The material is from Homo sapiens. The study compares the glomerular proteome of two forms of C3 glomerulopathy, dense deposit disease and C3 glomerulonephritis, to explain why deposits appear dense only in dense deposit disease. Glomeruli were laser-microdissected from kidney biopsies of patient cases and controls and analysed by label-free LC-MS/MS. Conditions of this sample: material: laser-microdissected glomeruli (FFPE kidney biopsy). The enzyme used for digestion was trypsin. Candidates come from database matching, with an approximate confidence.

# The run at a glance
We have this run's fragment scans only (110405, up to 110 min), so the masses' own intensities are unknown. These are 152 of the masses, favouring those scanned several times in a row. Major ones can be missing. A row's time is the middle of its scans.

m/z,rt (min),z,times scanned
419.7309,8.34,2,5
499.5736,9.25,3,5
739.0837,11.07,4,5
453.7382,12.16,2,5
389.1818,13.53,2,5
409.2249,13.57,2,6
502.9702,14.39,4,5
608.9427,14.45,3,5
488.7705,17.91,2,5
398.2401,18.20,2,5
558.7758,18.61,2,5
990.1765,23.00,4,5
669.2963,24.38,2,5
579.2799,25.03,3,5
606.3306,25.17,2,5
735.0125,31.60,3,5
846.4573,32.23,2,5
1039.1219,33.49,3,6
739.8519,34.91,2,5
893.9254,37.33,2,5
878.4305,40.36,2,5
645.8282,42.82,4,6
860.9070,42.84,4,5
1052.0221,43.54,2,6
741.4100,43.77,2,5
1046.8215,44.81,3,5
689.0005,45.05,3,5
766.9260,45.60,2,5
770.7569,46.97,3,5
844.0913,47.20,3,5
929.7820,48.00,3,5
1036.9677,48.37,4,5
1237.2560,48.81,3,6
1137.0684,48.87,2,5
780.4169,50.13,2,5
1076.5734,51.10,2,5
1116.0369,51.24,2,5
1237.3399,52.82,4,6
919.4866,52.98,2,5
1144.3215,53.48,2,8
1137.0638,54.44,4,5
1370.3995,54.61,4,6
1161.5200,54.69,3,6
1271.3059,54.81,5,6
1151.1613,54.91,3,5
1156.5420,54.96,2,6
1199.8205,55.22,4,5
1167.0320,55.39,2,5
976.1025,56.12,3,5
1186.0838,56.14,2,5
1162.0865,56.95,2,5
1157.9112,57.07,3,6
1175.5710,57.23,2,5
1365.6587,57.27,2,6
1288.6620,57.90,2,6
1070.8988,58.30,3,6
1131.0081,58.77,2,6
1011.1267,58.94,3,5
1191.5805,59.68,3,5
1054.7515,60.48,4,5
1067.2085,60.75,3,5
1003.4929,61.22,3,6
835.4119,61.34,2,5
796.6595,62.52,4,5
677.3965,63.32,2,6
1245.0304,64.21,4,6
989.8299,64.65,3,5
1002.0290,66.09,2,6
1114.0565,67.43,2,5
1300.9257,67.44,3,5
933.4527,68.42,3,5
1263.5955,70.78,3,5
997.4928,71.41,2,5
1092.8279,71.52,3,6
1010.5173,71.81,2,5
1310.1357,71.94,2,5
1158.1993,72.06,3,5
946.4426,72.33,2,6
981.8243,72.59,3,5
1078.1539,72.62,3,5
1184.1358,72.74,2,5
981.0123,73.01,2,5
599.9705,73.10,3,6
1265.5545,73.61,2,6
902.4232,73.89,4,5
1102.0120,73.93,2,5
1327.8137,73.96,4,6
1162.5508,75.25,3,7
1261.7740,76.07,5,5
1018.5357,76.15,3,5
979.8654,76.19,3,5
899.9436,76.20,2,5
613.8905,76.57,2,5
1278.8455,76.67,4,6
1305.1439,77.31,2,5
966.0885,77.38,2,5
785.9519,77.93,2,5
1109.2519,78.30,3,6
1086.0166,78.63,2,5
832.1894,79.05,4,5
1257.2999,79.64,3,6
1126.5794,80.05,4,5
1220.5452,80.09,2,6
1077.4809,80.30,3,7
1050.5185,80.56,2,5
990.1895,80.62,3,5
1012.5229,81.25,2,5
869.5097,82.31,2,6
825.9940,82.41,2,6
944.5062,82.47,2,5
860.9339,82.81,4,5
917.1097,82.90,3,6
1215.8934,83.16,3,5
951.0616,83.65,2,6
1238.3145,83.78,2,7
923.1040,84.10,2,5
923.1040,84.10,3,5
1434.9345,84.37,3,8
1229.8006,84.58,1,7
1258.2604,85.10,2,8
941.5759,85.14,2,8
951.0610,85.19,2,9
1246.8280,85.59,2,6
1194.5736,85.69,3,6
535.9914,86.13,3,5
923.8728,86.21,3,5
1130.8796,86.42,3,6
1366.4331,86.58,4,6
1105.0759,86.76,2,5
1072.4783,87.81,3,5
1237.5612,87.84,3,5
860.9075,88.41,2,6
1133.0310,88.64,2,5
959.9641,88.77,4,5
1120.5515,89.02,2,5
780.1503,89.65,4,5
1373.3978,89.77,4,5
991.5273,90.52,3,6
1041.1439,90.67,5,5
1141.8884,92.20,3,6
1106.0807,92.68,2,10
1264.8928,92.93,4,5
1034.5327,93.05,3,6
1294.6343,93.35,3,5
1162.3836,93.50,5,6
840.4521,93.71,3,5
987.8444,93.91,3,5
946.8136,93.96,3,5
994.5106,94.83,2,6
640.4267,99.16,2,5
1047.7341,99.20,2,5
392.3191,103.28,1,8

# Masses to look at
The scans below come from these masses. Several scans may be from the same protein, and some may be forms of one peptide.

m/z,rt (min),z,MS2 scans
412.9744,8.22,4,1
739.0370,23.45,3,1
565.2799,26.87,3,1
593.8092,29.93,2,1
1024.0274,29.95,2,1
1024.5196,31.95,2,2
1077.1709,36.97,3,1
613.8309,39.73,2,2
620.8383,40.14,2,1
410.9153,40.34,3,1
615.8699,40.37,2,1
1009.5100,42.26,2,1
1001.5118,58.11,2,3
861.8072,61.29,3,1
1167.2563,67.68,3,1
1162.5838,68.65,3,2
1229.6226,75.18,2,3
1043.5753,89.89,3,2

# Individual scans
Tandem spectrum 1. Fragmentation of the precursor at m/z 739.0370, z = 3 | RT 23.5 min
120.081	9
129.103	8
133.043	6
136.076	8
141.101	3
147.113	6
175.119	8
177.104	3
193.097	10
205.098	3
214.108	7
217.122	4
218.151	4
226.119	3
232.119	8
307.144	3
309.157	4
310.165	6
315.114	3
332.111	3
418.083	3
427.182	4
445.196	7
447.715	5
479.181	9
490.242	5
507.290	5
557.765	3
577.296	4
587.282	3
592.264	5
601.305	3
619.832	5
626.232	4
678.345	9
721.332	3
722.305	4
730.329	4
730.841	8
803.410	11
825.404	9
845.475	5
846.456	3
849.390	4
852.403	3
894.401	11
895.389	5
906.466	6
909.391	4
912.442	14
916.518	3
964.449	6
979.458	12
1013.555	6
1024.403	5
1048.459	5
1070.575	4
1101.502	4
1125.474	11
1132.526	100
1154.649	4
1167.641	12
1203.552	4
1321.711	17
Sequences that fit:
- ATC[Carbamidomethyl]APQHGAPGPGPADASK[Formyl]VVAK (0.35)
- anything else (0.65)
Protein: Filamin-A (FLNA, P21333), if the peptide is right
Fragment assignments:
147.11  y1
218.15  y2
845.48  y8
916.52  y9
1013.56  y10
507.29  y10++
1070.58  y11
1167.64  y12
1321.71  y14
906.47  y19++
894.40  b9
1048.46  b11
129.10  y1-H2O
315.11  b3-H2O
133.04  immonium C(cam)

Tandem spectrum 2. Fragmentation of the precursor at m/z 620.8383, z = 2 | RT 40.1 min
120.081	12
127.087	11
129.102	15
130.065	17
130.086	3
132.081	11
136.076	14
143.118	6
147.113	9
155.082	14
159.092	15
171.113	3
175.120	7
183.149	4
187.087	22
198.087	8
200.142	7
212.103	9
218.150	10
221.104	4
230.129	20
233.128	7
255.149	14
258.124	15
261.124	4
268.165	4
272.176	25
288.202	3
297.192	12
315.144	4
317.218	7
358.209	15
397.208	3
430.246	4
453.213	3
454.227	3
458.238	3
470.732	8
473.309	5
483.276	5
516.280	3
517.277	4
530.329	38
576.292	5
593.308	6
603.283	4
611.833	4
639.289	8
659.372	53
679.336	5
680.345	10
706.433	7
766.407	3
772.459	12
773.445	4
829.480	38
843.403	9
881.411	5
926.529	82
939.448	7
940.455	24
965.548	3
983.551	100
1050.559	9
Sequences that fit: none found

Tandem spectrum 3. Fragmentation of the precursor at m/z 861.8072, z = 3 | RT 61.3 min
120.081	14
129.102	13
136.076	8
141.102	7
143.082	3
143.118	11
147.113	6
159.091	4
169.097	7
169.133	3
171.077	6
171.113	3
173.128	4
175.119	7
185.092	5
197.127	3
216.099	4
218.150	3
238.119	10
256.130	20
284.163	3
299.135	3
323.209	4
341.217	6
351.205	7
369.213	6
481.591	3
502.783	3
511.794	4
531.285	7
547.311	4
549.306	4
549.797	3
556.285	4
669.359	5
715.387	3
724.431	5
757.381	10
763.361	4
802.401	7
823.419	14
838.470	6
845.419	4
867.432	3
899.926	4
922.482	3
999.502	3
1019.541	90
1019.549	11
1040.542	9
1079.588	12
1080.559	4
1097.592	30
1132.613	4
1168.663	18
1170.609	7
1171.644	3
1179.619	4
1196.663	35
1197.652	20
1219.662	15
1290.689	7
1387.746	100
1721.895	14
Sequences that fit:
- VK[Methyl]ASGPGLNTTGVPASLPVEFTIDAK (0.75)
- anything else (0.25)
Protein: Filamin-A (FLNA, P21333), if the peptide is right
Fragment assignments:
147.11  y1
218.15  y2
547.31  y5
823.42  y7
922.48  y8
1019.54  y9
1132.61  y10
1219.66  y11
1290.69  y12
1387.75  y13
724.43  b8
838.47  b9
1097.59  b12
549.31  b12++
1196.66  b13
129.10  y1-H2O
511.79  b11-H2O++
1079.59  b12-H2O
1080.56  b12-NH3
1179.62  b13-NH3
1168.66  a13
141.10  int PA-CO
143.12  int GL-CO
169.10  int PA
169.13  int VP-CO
171.11  int GL
197.13  int VP
216.10  int NT
238.12  int PAS-H2O
256.13  int PAS
299.14  int SGPG
369.21  int PASL
120.08  immonium F

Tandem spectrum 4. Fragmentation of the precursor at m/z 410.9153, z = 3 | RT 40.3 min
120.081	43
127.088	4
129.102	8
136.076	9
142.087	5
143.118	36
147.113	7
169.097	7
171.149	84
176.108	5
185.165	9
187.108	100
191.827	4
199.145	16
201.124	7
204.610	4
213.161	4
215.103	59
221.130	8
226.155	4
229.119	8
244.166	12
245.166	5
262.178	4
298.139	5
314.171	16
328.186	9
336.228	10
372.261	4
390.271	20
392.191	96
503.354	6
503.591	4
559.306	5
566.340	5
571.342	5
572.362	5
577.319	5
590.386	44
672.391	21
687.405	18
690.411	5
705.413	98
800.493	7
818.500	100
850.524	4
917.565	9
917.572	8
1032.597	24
Sequences that fit:
- VVDVLDSIKTK[Methyl] (0.65)
- VVDVLDSIK[Methyl]TK (0.15)
- anything else (0.20)
These differ only in where the modification sits.
Protein: Carbonic anhydrase 2 (CA2, P00918), if the peptide is right
Fragment assignments under the best match:
262.18  y2
390.27  y3
503.35  y4
590.39  y5
705.41  y6
818.50  y7
917.57  y8
1032.60  y9
566.34  y10++
199.15  b2
314.17  b3
143.12  y1-H2O
244.17  y2-H2O
372.26  y3-H2O
687.41  y6-H2O
800.49  y7-H2O
171.15  a2
185.17  int VL-CO
187.11  int VD-CO
201.12  int SI
213.16  int VL
215.10  int VD
229.12  int LD
328.19  int DVL

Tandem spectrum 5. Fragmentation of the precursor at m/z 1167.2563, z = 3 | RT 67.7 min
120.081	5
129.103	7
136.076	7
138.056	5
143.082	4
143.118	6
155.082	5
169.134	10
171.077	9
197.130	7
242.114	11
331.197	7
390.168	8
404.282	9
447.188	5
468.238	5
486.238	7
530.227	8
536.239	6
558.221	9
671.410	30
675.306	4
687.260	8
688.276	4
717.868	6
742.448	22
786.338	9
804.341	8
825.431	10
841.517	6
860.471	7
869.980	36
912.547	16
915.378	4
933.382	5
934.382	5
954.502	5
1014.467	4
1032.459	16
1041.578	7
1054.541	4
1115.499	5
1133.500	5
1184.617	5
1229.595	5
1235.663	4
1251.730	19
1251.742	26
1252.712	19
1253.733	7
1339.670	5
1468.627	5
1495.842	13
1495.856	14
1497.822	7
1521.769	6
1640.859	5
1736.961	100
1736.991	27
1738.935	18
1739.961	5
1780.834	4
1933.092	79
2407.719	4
Sequences that fit:
- EEGPYEVEVTYDGVPVPGSPFPLEAVAPTK[Methyl]PSK (0.40)
- anything else (0.60)
Protein: Filamin-A (FLNA, P21333), if the peptide is right
Fragment assignments:
331.20  y3
671.41  y6
742.45  y7
841.52  y8
912.55  y9
1251.73  y12
1495.86  y14
1736.96  y17
1933.09  y19
804.34  b7
933.38  b8
1032.46  b9
1133.50  b10
1468.63  b13
129.10  y1-H2O
860.47  y17-NH3++
558.22  b5-H2O
687.26  b6-H2O
786.34  b7-H2O
915.38  b8-H2O
1115.50  b10-H2O
155.08  int GP
169.13  int VP-CO
197.13  int VP
242.11  int PGS
390.17  int PYE
447.19  int EGPY
486.24  int PGSPF
120.08  immonium F
136.08  immonium Y
934.38  b8 isotope

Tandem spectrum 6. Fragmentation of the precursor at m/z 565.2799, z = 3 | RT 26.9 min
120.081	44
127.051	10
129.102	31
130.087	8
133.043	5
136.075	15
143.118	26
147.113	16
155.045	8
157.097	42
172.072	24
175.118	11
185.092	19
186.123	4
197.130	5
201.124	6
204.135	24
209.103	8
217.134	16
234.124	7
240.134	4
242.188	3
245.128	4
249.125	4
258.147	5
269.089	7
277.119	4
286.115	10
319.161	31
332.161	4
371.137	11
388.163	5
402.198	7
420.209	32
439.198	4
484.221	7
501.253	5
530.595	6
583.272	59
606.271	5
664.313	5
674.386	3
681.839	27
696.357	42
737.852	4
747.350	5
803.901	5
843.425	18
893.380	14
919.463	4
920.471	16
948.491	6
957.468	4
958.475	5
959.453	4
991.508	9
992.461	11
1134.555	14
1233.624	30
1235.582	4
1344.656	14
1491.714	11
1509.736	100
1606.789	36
Sequences that fit:
- SPFEVK[Methyl]VGTEC[Carbamidomethyl]GNQK (0.90)
Protein: Filamin-A (FLNA, P21333)
Fragment assignments:
147.11  y1
606.27  y5
893.38  y8
1134.56  y10
1233.62  y11
681.84  y12++
1509.74  y13
1606.79  y14
803.90  y14++
185.09  b2
332.16  b3
129.10  y1-H2O
130.09  y1-NH3
258.15  y2-NH3
1344.66  y12-H2O
1491.71  y13-H2O
157.10  a2
172.07  int GN
217.13  int PF-CO
242.19  int VK[Methyl]
245.13  int PF
249.13  int FE-CO
277.12  int FE
120.08  immonium F
133.04  immonium C(cam)

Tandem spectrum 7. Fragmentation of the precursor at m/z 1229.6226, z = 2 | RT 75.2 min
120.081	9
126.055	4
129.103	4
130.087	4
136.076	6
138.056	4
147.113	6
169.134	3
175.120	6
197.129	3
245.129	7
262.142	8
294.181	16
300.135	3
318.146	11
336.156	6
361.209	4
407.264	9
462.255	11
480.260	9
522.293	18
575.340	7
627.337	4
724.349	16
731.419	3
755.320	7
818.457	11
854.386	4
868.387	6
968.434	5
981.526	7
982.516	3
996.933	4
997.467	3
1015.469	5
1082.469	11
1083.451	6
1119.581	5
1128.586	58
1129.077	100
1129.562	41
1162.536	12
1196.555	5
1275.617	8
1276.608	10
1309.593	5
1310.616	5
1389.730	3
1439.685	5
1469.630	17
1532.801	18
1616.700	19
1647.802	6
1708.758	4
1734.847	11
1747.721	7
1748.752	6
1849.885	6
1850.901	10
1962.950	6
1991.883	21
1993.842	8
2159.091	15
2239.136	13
Sequences that fit:
- TTPPVLDSDGSFFLYSK[Formyl]LTVDK (0.90)
Protein: Immunoglobulin gamma-1 heavy chain (P0DOX5) (or a close relative)
Fragment assignments:
147.11  y1
262.14  y2
361.21  y3
462.26  y4
575.34  y5
731.42  y6
818.46  y7
981.53  y8
1532.80  y13
1647.80  y14
1734.85  y15
1849.89  y16
1962.95  y17
2159.09  y19
1128.59  y20++
129.10  y1-H2O
130.09  y1-NH3
2239.14  y20-NH3
1119.58  y20-H2O++
294.18  int PPV
407.26  int PPVL
522.29  int PPVLD
120.08  immonium F
136.08  immonium Y
1850.90  y16 isotope

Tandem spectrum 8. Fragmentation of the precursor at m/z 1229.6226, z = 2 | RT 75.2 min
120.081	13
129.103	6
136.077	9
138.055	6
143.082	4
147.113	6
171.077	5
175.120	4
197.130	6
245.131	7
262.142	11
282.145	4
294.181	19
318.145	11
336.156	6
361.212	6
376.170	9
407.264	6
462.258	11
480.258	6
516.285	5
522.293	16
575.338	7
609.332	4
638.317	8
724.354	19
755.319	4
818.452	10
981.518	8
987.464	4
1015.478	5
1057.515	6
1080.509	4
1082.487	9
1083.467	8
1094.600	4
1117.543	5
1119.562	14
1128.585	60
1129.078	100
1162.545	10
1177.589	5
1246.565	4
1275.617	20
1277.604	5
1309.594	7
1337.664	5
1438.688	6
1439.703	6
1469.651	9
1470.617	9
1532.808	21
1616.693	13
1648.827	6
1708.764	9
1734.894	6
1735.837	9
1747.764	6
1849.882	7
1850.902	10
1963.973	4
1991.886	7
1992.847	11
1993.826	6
Same precursor as scan 7 and at about the same time. Recurring here: that scan's y3, y4, y5, y7, y8, y13, y16 and y20++.
Sequences that fit:
- TTPPVLDSDGSFFLYSK[Formyl]LTVDK (0.80)
- TTPPVLDSDGSFFLYS[Formyl]KLTVDK (0.05)
These differ only in where the modification sits.
Protein: Immunoglobulin gamma-1 heavy chain (P0DOX5) (or a close relative)
Fragment assignments under the best match:
147.11  y1
262.14  y2
361.21  y3
462.26  y4
575.34  y5
818.45  y7
981.52  y8
1094.60  y9
1532.81  y13
1849.88  y16
1128.59  y20++
129.10  y1-H2O
1119.56  y20-H2O++
282.15  b3-H2O
294.18  int PPV
407.26  int PPVL
522.29  int PPVLD
120.08  immonium F
136.08  immonium Y
1129.08  y20++ isotope

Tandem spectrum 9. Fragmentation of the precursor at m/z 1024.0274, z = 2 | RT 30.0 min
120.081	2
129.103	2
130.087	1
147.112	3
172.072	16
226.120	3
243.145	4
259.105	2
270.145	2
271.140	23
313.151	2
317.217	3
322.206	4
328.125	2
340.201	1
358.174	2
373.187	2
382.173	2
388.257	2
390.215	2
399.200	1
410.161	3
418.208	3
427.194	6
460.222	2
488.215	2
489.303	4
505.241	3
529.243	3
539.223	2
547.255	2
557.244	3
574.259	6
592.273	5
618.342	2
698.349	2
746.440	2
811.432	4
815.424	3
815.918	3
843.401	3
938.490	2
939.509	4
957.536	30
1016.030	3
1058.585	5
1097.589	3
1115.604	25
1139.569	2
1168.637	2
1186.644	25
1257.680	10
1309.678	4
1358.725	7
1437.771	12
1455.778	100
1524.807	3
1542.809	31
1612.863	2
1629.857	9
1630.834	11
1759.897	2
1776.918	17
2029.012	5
Sequences that fit:
- GNVFSSPTAAGTPNKETAGLK (0.99)
Protein: Caldesmon (CALD1, Q05682)
Fragment assignments:
147.11  y1
317.22  y3
388.26  y4
489.30  y5
618.34  y6
746.44  y7
957.54  y9
1058.59  y10
1115.60  y11
1186.64  y12
1257.68  y13
1358.73  y14
1455.78  y15
1542.81  y16
1629.86  y17
815.42  y17++
1776.92  y18
938.49  y19++
172.07  b2
271.14  b3
418.21  b4
505.24  b5
592.27  b6
129.10  y1-H2O
130.09  y1-NH3
1097.59  y11-H2O
1168.64  y12-H2O
1437.77  y15-H2O
1524.81  y16-H2O
1759.90  y18-NH3
488.22  b5-NH3
574.26  b6-H2O
843.40  b9-H2O
243.15  a3
390.22  a4
270.15  int PTA
313.15  int TPN
120.08  immonium F
815.92  y17++ isotope

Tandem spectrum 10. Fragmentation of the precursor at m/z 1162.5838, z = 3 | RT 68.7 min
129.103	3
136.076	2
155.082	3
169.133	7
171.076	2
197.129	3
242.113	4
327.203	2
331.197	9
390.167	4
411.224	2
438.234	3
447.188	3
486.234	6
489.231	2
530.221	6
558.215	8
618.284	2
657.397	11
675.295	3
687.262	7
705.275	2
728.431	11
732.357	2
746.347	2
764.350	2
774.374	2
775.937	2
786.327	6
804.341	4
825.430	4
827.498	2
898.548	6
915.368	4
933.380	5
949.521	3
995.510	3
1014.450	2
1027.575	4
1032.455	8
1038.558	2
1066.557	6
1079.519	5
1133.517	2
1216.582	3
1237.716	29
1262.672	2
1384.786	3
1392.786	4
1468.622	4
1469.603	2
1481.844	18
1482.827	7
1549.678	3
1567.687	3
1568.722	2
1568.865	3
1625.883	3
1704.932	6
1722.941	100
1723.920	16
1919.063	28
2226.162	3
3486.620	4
Sequences that fit:
- EEGPYEVEVTYDGVPVPGSPFPLEAVAPTKPSK (0.99)
Protein: Filamin-A (FLNA, P21333)
Fragment assignments:
331.20  y3
657.40  y6
728.43  y7
827.50  y8
898.55  y9
1027.58  y10
1237.72  y12
1384.79  y13
1481.84  y14
1568.87  y15
1625.88  y16
1722.94  y17
1919.06  y19
705.28  b6
804.34  b7
933.38  b8
1032.46  b9
1133.52  b10
1468.62  b13
1567.69  b14
129.10  y1-H2O
775.94  y15-H2O++
1704.93  y17-H2O
558.22  b5-H2O
687.26  b6-H2O
786.33  b7-H2O
915.37  b8-H2O
1014.45  b9-H2O
1549.68  b14-H2O
155.08  int GP
169.13  int VP-CO
197.13  int VP
242.11  int PGS
327.20  int PTK
390.17  int PYE
411.22  int PLEA
438.23  int PVPGS
447.19  int EGPY
486.23  int PGSPF
136.08  immonium Y

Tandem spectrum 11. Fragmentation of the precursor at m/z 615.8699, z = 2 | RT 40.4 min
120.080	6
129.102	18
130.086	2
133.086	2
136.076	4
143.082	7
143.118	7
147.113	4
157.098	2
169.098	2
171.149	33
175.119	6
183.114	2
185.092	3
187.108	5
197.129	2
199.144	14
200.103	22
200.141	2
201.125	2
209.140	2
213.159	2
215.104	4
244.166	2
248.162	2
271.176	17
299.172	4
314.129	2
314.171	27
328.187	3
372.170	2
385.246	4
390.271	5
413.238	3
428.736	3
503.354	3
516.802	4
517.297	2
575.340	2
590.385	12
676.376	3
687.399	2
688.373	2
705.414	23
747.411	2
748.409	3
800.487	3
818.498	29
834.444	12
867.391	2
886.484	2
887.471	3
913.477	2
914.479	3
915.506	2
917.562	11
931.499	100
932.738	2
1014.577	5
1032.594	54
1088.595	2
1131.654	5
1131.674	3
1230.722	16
Sequences that fit:
- VVDVLDSIK[Methyl]TK (0.90)
Protein: Carbonic anhydrase 2 (CA2, P00918)
Fragment assignments:
147.11  y1
248.16  y2
390.27  y3
503.35  y4
590.39  y5
705.41  y6
818.50  y7
917.56  y8
1032.59  y9
516.80  y9++
1131.65  y10
199.14  b2
314.17  b3
413.24  b4
129.10  y1-H2O
130.09  y1-NH3
687.40  y6-H2O
800.49  y7-H2O
1014.58  y9-H2O
171.15  a2
385.25  a4
1230.72  prec
183.11  int SI-H2O
187.11  int VD-CO
201.13  int SI
213.16  int VL
215.10  int VD
244.17  int K[Methyl]T
328.19  int DVL

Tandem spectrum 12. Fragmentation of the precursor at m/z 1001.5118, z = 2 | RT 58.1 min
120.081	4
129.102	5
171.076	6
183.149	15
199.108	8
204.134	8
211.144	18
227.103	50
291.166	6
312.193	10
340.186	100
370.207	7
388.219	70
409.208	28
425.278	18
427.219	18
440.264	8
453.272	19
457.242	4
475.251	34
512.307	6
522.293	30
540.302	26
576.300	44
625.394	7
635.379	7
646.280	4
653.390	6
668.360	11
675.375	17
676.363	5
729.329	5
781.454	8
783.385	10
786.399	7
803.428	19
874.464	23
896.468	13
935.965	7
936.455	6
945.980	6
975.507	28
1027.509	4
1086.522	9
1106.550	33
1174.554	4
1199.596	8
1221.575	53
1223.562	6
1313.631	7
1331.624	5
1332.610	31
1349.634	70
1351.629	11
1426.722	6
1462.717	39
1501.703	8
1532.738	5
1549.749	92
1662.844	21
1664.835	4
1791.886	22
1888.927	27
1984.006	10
Sequences that fit:
- IPEISIQDMTAQVTSPSGK (0.99)
Protein: Filamin-A (FLNA, P21333)
Fragment assignments:
204.13  y2
291.17  y3
388.22  y4
475.25  y5
576.30  y6
675.38  y7
803.43  y8
874.46  y9
975.51  y10
1106.55  y11
1221.58  y12
1349.63  y13
1462.72  y14
1549.75  y15
1662.84  y16
1791.89  y17
1888.93  y18
211.14  b2
340.19  b3
453.27  b4
540.30  b5
653.39  b6
781.45  b7
896.47  b8
1027.51  b9
1199.60  b11
1426.72  b13
129.10  y1-H2O
370.21  y4-H2O
457.24  y5-H2O
786.40  y8-NH3
1331.62  y13-H2O
1332.61  y13-NH3
1532.74  y15-NH3
935.97  y18-H2O++
936.46  y18-NH3++
522.29  b5-H2O
635.38  b6-H2O
183.15  a2
312.19  a3
425.28  a4
512.31  a5
625.39  a6
199.11  int PE-CO
227.10  int PE
427.22  int PEIS
668.36  int PEISIQ

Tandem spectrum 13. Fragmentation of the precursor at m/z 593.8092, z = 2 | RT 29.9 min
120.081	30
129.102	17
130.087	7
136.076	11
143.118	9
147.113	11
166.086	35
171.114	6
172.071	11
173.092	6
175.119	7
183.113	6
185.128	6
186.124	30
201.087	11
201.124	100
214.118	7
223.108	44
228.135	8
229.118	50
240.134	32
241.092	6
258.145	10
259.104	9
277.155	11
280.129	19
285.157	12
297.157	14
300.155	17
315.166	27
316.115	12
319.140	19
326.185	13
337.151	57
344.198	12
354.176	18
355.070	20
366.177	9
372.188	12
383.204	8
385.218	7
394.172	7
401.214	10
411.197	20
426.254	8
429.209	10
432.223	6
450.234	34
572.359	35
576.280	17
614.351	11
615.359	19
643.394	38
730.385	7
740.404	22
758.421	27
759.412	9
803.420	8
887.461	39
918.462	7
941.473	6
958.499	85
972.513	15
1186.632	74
Sequences that fit:
- DLAEDAPWK[Methyl]K (0.85)
- anything else (0.15)
Protein: Filamin-A (FLNA, P21333) (or a close relative)
Fragment assignments:
147.11  y1
572.36  y4
643.39  y5
758.42  y6
887.46  y7
958.50  y8
229.12  b2
300.16  b3
129.10  y1-H2O
130.09  y1-NH3
740.40  y6-H2O
941.47  y8-NH3
201.12  a2
316.12  int AED
426.25  int PWK[Methyl]

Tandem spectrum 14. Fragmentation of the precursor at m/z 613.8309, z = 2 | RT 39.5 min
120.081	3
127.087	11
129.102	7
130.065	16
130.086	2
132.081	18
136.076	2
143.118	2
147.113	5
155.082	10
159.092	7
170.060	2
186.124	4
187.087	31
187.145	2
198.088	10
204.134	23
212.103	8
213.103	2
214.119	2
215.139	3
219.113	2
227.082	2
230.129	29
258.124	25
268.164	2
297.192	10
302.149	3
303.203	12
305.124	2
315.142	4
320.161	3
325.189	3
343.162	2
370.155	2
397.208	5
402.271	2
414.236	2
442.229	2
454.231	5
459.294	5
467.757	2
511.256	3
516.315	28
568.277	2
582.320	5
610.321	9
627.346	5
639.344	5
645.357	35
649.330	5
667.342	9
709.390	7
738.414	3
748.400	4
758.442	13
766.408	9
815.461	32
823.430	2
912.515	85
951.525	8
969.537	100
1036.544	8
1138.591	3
Sequences that fit:
- AWGPGLEGGVVGK (0.99)
Protein: Filamin-A (FLNA, P21333)
Fragment assignments:
147.11  y1
204.13  y2
303.20  y3
402.27  y4
459.29  y5
516.32  y6
645.36  y7
758.44  y8
815.46  y9
912.52  y10
969.54  y11
258.12  b2
315.14  b3
129.10  y1-H2O
130.09  y1-NH3
186.12  y2-H2O
627.35  y7-H2O
951.53  y11-H2O
1138.59  y12-NH3
230.13  a2
127.09  int GP-CO
155.08  int GP
212.10  int GPG
214.12  int GGV
268.16  int PGL
325.19  int GPGL
343.16  int EGGV
397.21  int PGLE
454.23  int PGLEG
511.26  int PGLEGG
159.09  immonium W

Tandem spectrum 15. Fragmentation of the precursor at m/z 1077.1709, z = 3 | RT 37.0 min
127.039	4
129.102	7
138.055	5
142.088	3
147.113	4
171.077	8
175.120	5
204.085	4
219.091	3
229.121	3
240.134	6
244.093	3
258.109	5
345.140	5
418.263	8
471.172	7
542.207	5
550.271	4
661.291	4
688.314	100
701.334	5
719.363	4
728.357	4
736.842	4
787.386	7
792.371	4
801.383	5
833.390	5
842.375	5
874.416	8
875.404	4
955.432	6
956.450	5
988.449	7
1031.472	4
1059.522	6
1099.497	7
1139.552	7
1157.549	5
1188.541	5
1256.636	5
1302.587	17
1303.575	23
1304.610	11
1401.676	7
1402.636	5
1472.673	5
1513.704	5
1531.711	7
Sequences that fit:
- QKQEEESLGQVTDQVEVNAQ[Deamidated]NSVPDEEAK (0.60)
- QKQEEESLGQVTDQVEVNAQN[Deamidated]SVPDEEAK (0.20)
- QKQEEESLGQVTDQVEVN[Deamidated]AQNSVPDEEAK (0.05)
- anything else (0.15)
These differ only in where the modification sits.
Protein: Caldesmon (CALD1, Q05682)
Fragment assignments under the best match:
147.11  y1
688.31  y6
787.39  y7
874.42  y8
988.45  y9
1188.54  y11
1302.59  y12
1401.68  y13
701.33  y13++
1157.55  b10
1256.64  b11
1472.67  b13
736.84  b13++
129.10  y1-H2O
1099.50  y10-H2O
240.13  b2-NH3
955.43  b8-NH3
1139.55  b10-H2O
792.37  b14-NH3++
229.12  int VE
244.09  int DQ
258.11  int QE
345.14  int TDQ
471.17  int PDEE
542.21  int PDEEA

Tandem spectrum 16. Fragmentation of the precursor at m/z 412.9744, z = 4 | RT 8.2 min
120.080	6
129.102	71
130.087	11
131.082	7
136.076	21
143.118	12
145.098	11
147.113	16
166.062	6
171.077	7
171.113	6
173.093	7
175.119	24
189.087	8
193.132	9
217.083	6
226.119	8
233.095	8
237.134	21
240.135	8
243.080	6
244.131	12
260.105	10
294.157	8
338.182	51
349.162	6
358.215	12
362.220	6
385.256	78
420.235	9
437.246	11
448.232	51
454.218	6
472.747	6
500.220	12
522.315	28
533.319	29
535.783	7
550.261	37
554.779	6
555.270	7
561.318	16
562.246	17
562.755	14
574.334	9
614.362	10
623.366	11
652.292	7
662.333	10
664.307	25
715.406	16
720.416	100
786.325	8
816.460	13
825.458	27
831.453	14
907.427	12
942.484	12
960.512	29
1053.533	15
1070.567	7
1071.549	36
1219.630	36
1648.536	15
Sequences that fit:
- VHGPGIQSGTTNK[Methyl]PNK (0.85)
- anything else (0.15)
Protein: Filamin-A (FLNA, P21333)
Fragment assignments:
147.11  y1
131.08  y2++
358.22  y3
614.36  y5
715.41  y6
816.46  y7
437.25  y8++
960.51  y9
420.24  y12+++
237.13  b2
294.16  b3
448.23  b5
561.32  b6
129.10  y1-H2O
130.09  y1-NH3
244.13  y2-NH3
942.48  y9-H2O
1070.57  y10-H2O
1071.55  y10-NH3
535.78  y10-H2O++
533.32  a6
349.16  int HGPG

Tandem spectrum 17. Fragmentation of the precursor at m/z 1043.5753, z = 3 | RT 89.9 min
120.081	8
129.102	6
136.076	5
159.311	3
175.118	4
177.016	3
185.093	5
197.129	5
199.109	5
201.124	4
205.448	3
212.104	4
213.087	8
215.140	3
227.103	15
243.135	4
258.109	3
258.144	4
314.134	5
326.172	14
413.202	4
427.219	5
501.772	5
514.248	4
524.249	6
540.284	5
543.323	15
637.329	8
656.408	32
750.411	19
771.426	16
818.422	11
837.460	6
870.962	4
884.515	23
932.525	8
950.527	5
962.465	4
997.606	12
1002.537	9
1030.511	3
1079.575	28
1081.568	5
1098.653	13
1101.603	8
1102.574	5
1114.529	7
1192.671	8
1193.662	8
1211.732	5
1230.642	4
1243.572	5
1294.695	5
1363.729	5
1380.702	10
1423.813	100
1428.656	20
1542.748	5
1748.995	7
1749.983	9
Sequences that fit:
- GISHELISLEITSPEVPDLTIIDLPGITR (0.99)
Protein: Interferon-induced GTP-binding protein Mx2 (MX2, P20592)
Fragment assignments:
175.12  y1
543.32  y5
656.41  y6
771.43  y7
884.52  y8
997.61  y9
1098.65  y10
1211.73  y11
1423.81  y13
1749.00  y16
258.14  b3
524.25  b5
637.33  b6
750.41  b7
837.46  b8
950.53  b9
1079.58  b10
540.28  b10++
1192.67  b11
1081.57  y20-NH3++
932.53  b9-H2O
185.09  int SP
197.13  int VP
199.11  int PE-CO
201.12  int IS
213.09  int PD
215.14  int IT
227.10  int PE
243.14  int EL
314.13  int SPE
326.17  int PEV
413.20  int SPEV
427.22  int PDLT

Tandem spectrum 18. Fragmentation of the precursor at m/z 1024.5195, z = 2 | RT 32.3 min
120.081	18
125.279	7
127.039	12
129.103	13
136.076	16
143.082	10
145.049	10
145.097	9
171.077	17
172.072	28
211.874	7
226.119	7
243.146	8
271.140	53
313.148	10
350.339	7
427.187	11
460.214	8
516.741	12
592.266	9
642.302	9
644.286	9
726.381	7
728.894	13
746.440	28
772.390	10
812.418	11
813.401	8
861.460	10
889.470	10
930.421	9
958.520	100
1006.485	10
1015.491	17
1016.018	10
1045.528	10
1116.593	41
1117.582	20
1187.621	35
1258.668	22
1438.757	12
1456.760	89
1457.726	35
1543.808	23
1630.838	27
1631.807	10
Relative to scan 9, this peptide measures about 0.98 Da heavier. Recurring here: that scan's b2, b3, b6 and y7. Shifted by that mass: scan 9's y9 to 958.52, y11 to 1116.59, y12 to 1187.62, y13 to 1258.67, y15 to 1456.76.
Sequences that fit:
- GNVFSSPTAAGTPN[Deamidated]KETAGLK (0.98)
Protein: Caldesmon (CALD1, Q05682)
Fragment assignments:
746.44  y7
861.46  y8
958.52  y9
1116.59  y11
1187.62  y12
1258.67  y13
1456.76  y15
728.89  y15++
1543.81  y16
772.39  y16++
1630.84  y17
172.07  b2
271.14  b3
592.27  b6
129.10  y1-H2O
1438.76  y15-H2O
243.15  a3
1016.02  prec-NH3++
143.08  int AA
120.08  immonium F

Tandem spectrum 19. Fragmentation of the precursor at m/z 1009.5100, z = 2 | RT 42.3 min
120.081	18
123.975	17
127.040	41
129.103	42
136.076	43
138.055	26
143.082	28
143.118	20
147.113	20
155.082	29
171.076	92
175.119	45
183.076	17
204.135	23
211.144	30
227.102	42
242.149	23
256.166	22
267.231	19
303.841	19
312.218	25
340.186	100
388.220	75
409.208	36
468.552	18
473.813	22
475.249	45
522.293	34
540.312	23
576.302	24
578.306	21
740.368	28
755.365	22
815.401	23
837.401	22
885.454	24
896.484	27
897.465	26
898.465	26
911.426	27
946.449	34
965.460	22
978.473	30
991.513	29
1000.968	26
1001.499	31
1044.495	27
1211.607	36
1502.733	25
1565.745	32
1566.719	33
Compared with scan 12, this peptide measures about 16.00 Da heavier. Shared peaks include scan 12's b2, b3, b5, b8, y2, y4, y5 and y6. Moved by the same mass: that scan's y15 to 1565.75.
Sequences that fit:
- IPEISIQDM[Oxidation]TAQVTSPSGK (0.99)
Protein: Filamin-A (FLNA, P21333)
Fragment assignments:
147.11  y1
204.14  y2
388.22  y4
475.25  y5
576.30  y6
1565.75  y15
211.14  b2
340.19  b3
540.31  b5
896.48  b8
129.10  y1-H2O
522.29  b5-H2O

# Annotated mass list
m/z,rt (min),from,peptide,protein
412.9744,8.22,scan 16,VHGPGIQSGTTNK[Methyl]PNK,FLNA
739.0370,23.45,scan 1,ATC[Carbamidomethyl]APQHGAPGPGPADASK[Formyl]VVAK (only a guess),"FLNA, if the peptide is right"
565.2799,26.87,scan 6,SPFEVK[Methyl]VGTEC[Carbamidomethyl]GNQK,FLNA
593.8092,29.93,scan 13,DLAEDAPWK[Methyl]K,FLNA (or a close relative)
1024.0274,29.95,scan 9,GNVFSSPTAAGTPNKETAGLK,CALD1
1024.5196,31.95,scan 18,GNVFSSPTAAGTPN[Deamidated]KETAGLK,CALD1
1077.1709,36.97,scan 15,QKQEEESLGQVTDQVEVNAQ[Deamidated]NSVPDEEAK (site uncertain),CALD1
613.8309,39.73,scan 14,AWGPGLEGGVVGK,FLNA
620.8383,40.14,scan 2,unknown,-
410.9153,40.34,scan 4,VVDVLDSIKTK[Methyl] (uncertain),"CA2, if the peptide is right"
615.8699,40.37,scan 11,VVDVLDSIK[Methyl]TK,CA2
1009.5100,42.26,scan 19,IPEISIQDM[Oxidation]TAQVTSPSGK,FLNA
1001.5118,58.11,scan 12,IPEISIQDMTAQVTSPSGK,FLNA
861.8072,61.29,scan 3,VK[Methyl]ASGPGLNTTGVPASLPVEFTIDAK (uncertain),"FLNA, if the peptide is right"
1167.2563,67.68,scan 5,EEGPYEVEVTYDGVPVPGSPFPLEAVAPTK[Methyl]PSK (only a guess),"FLNA, if the peptide is right"
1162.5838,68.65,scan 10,EEGPYEVEVTYDGVPVPGSPFPLEAVAPTKPSK,FLNA
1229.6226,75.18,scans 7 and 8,TTPPVLDSDGSFFLYSK[Formyl]LTVDK,Immunoglobulin gamma-1 heavy chain (P0DOX5) (or a close relative)
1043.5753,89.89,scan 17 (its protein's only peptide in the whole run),GISHELISLEITSPEVPDLTIIDLPGITR,MX2 (rests on one peptide)

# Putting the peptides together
- Scans 6, 10, 12, 13, 14, 16 and 19: 6 peptides of Filamin-A (FLNA, P21333). These scans cover residues 34-43, 564-578, 581-593, 1037-1069, 1360-1375 and 2166-2184 of its 2647 residues. 1 of the peptides could also come from a close relative. Scans 1, 3 and 5 may belong here too.
- Scans 9, 15 and 18: 2 peptides of Caldesmon (CALD1, Q05682). These scans cover residues 52-80 and 719-739 of its 793 residues.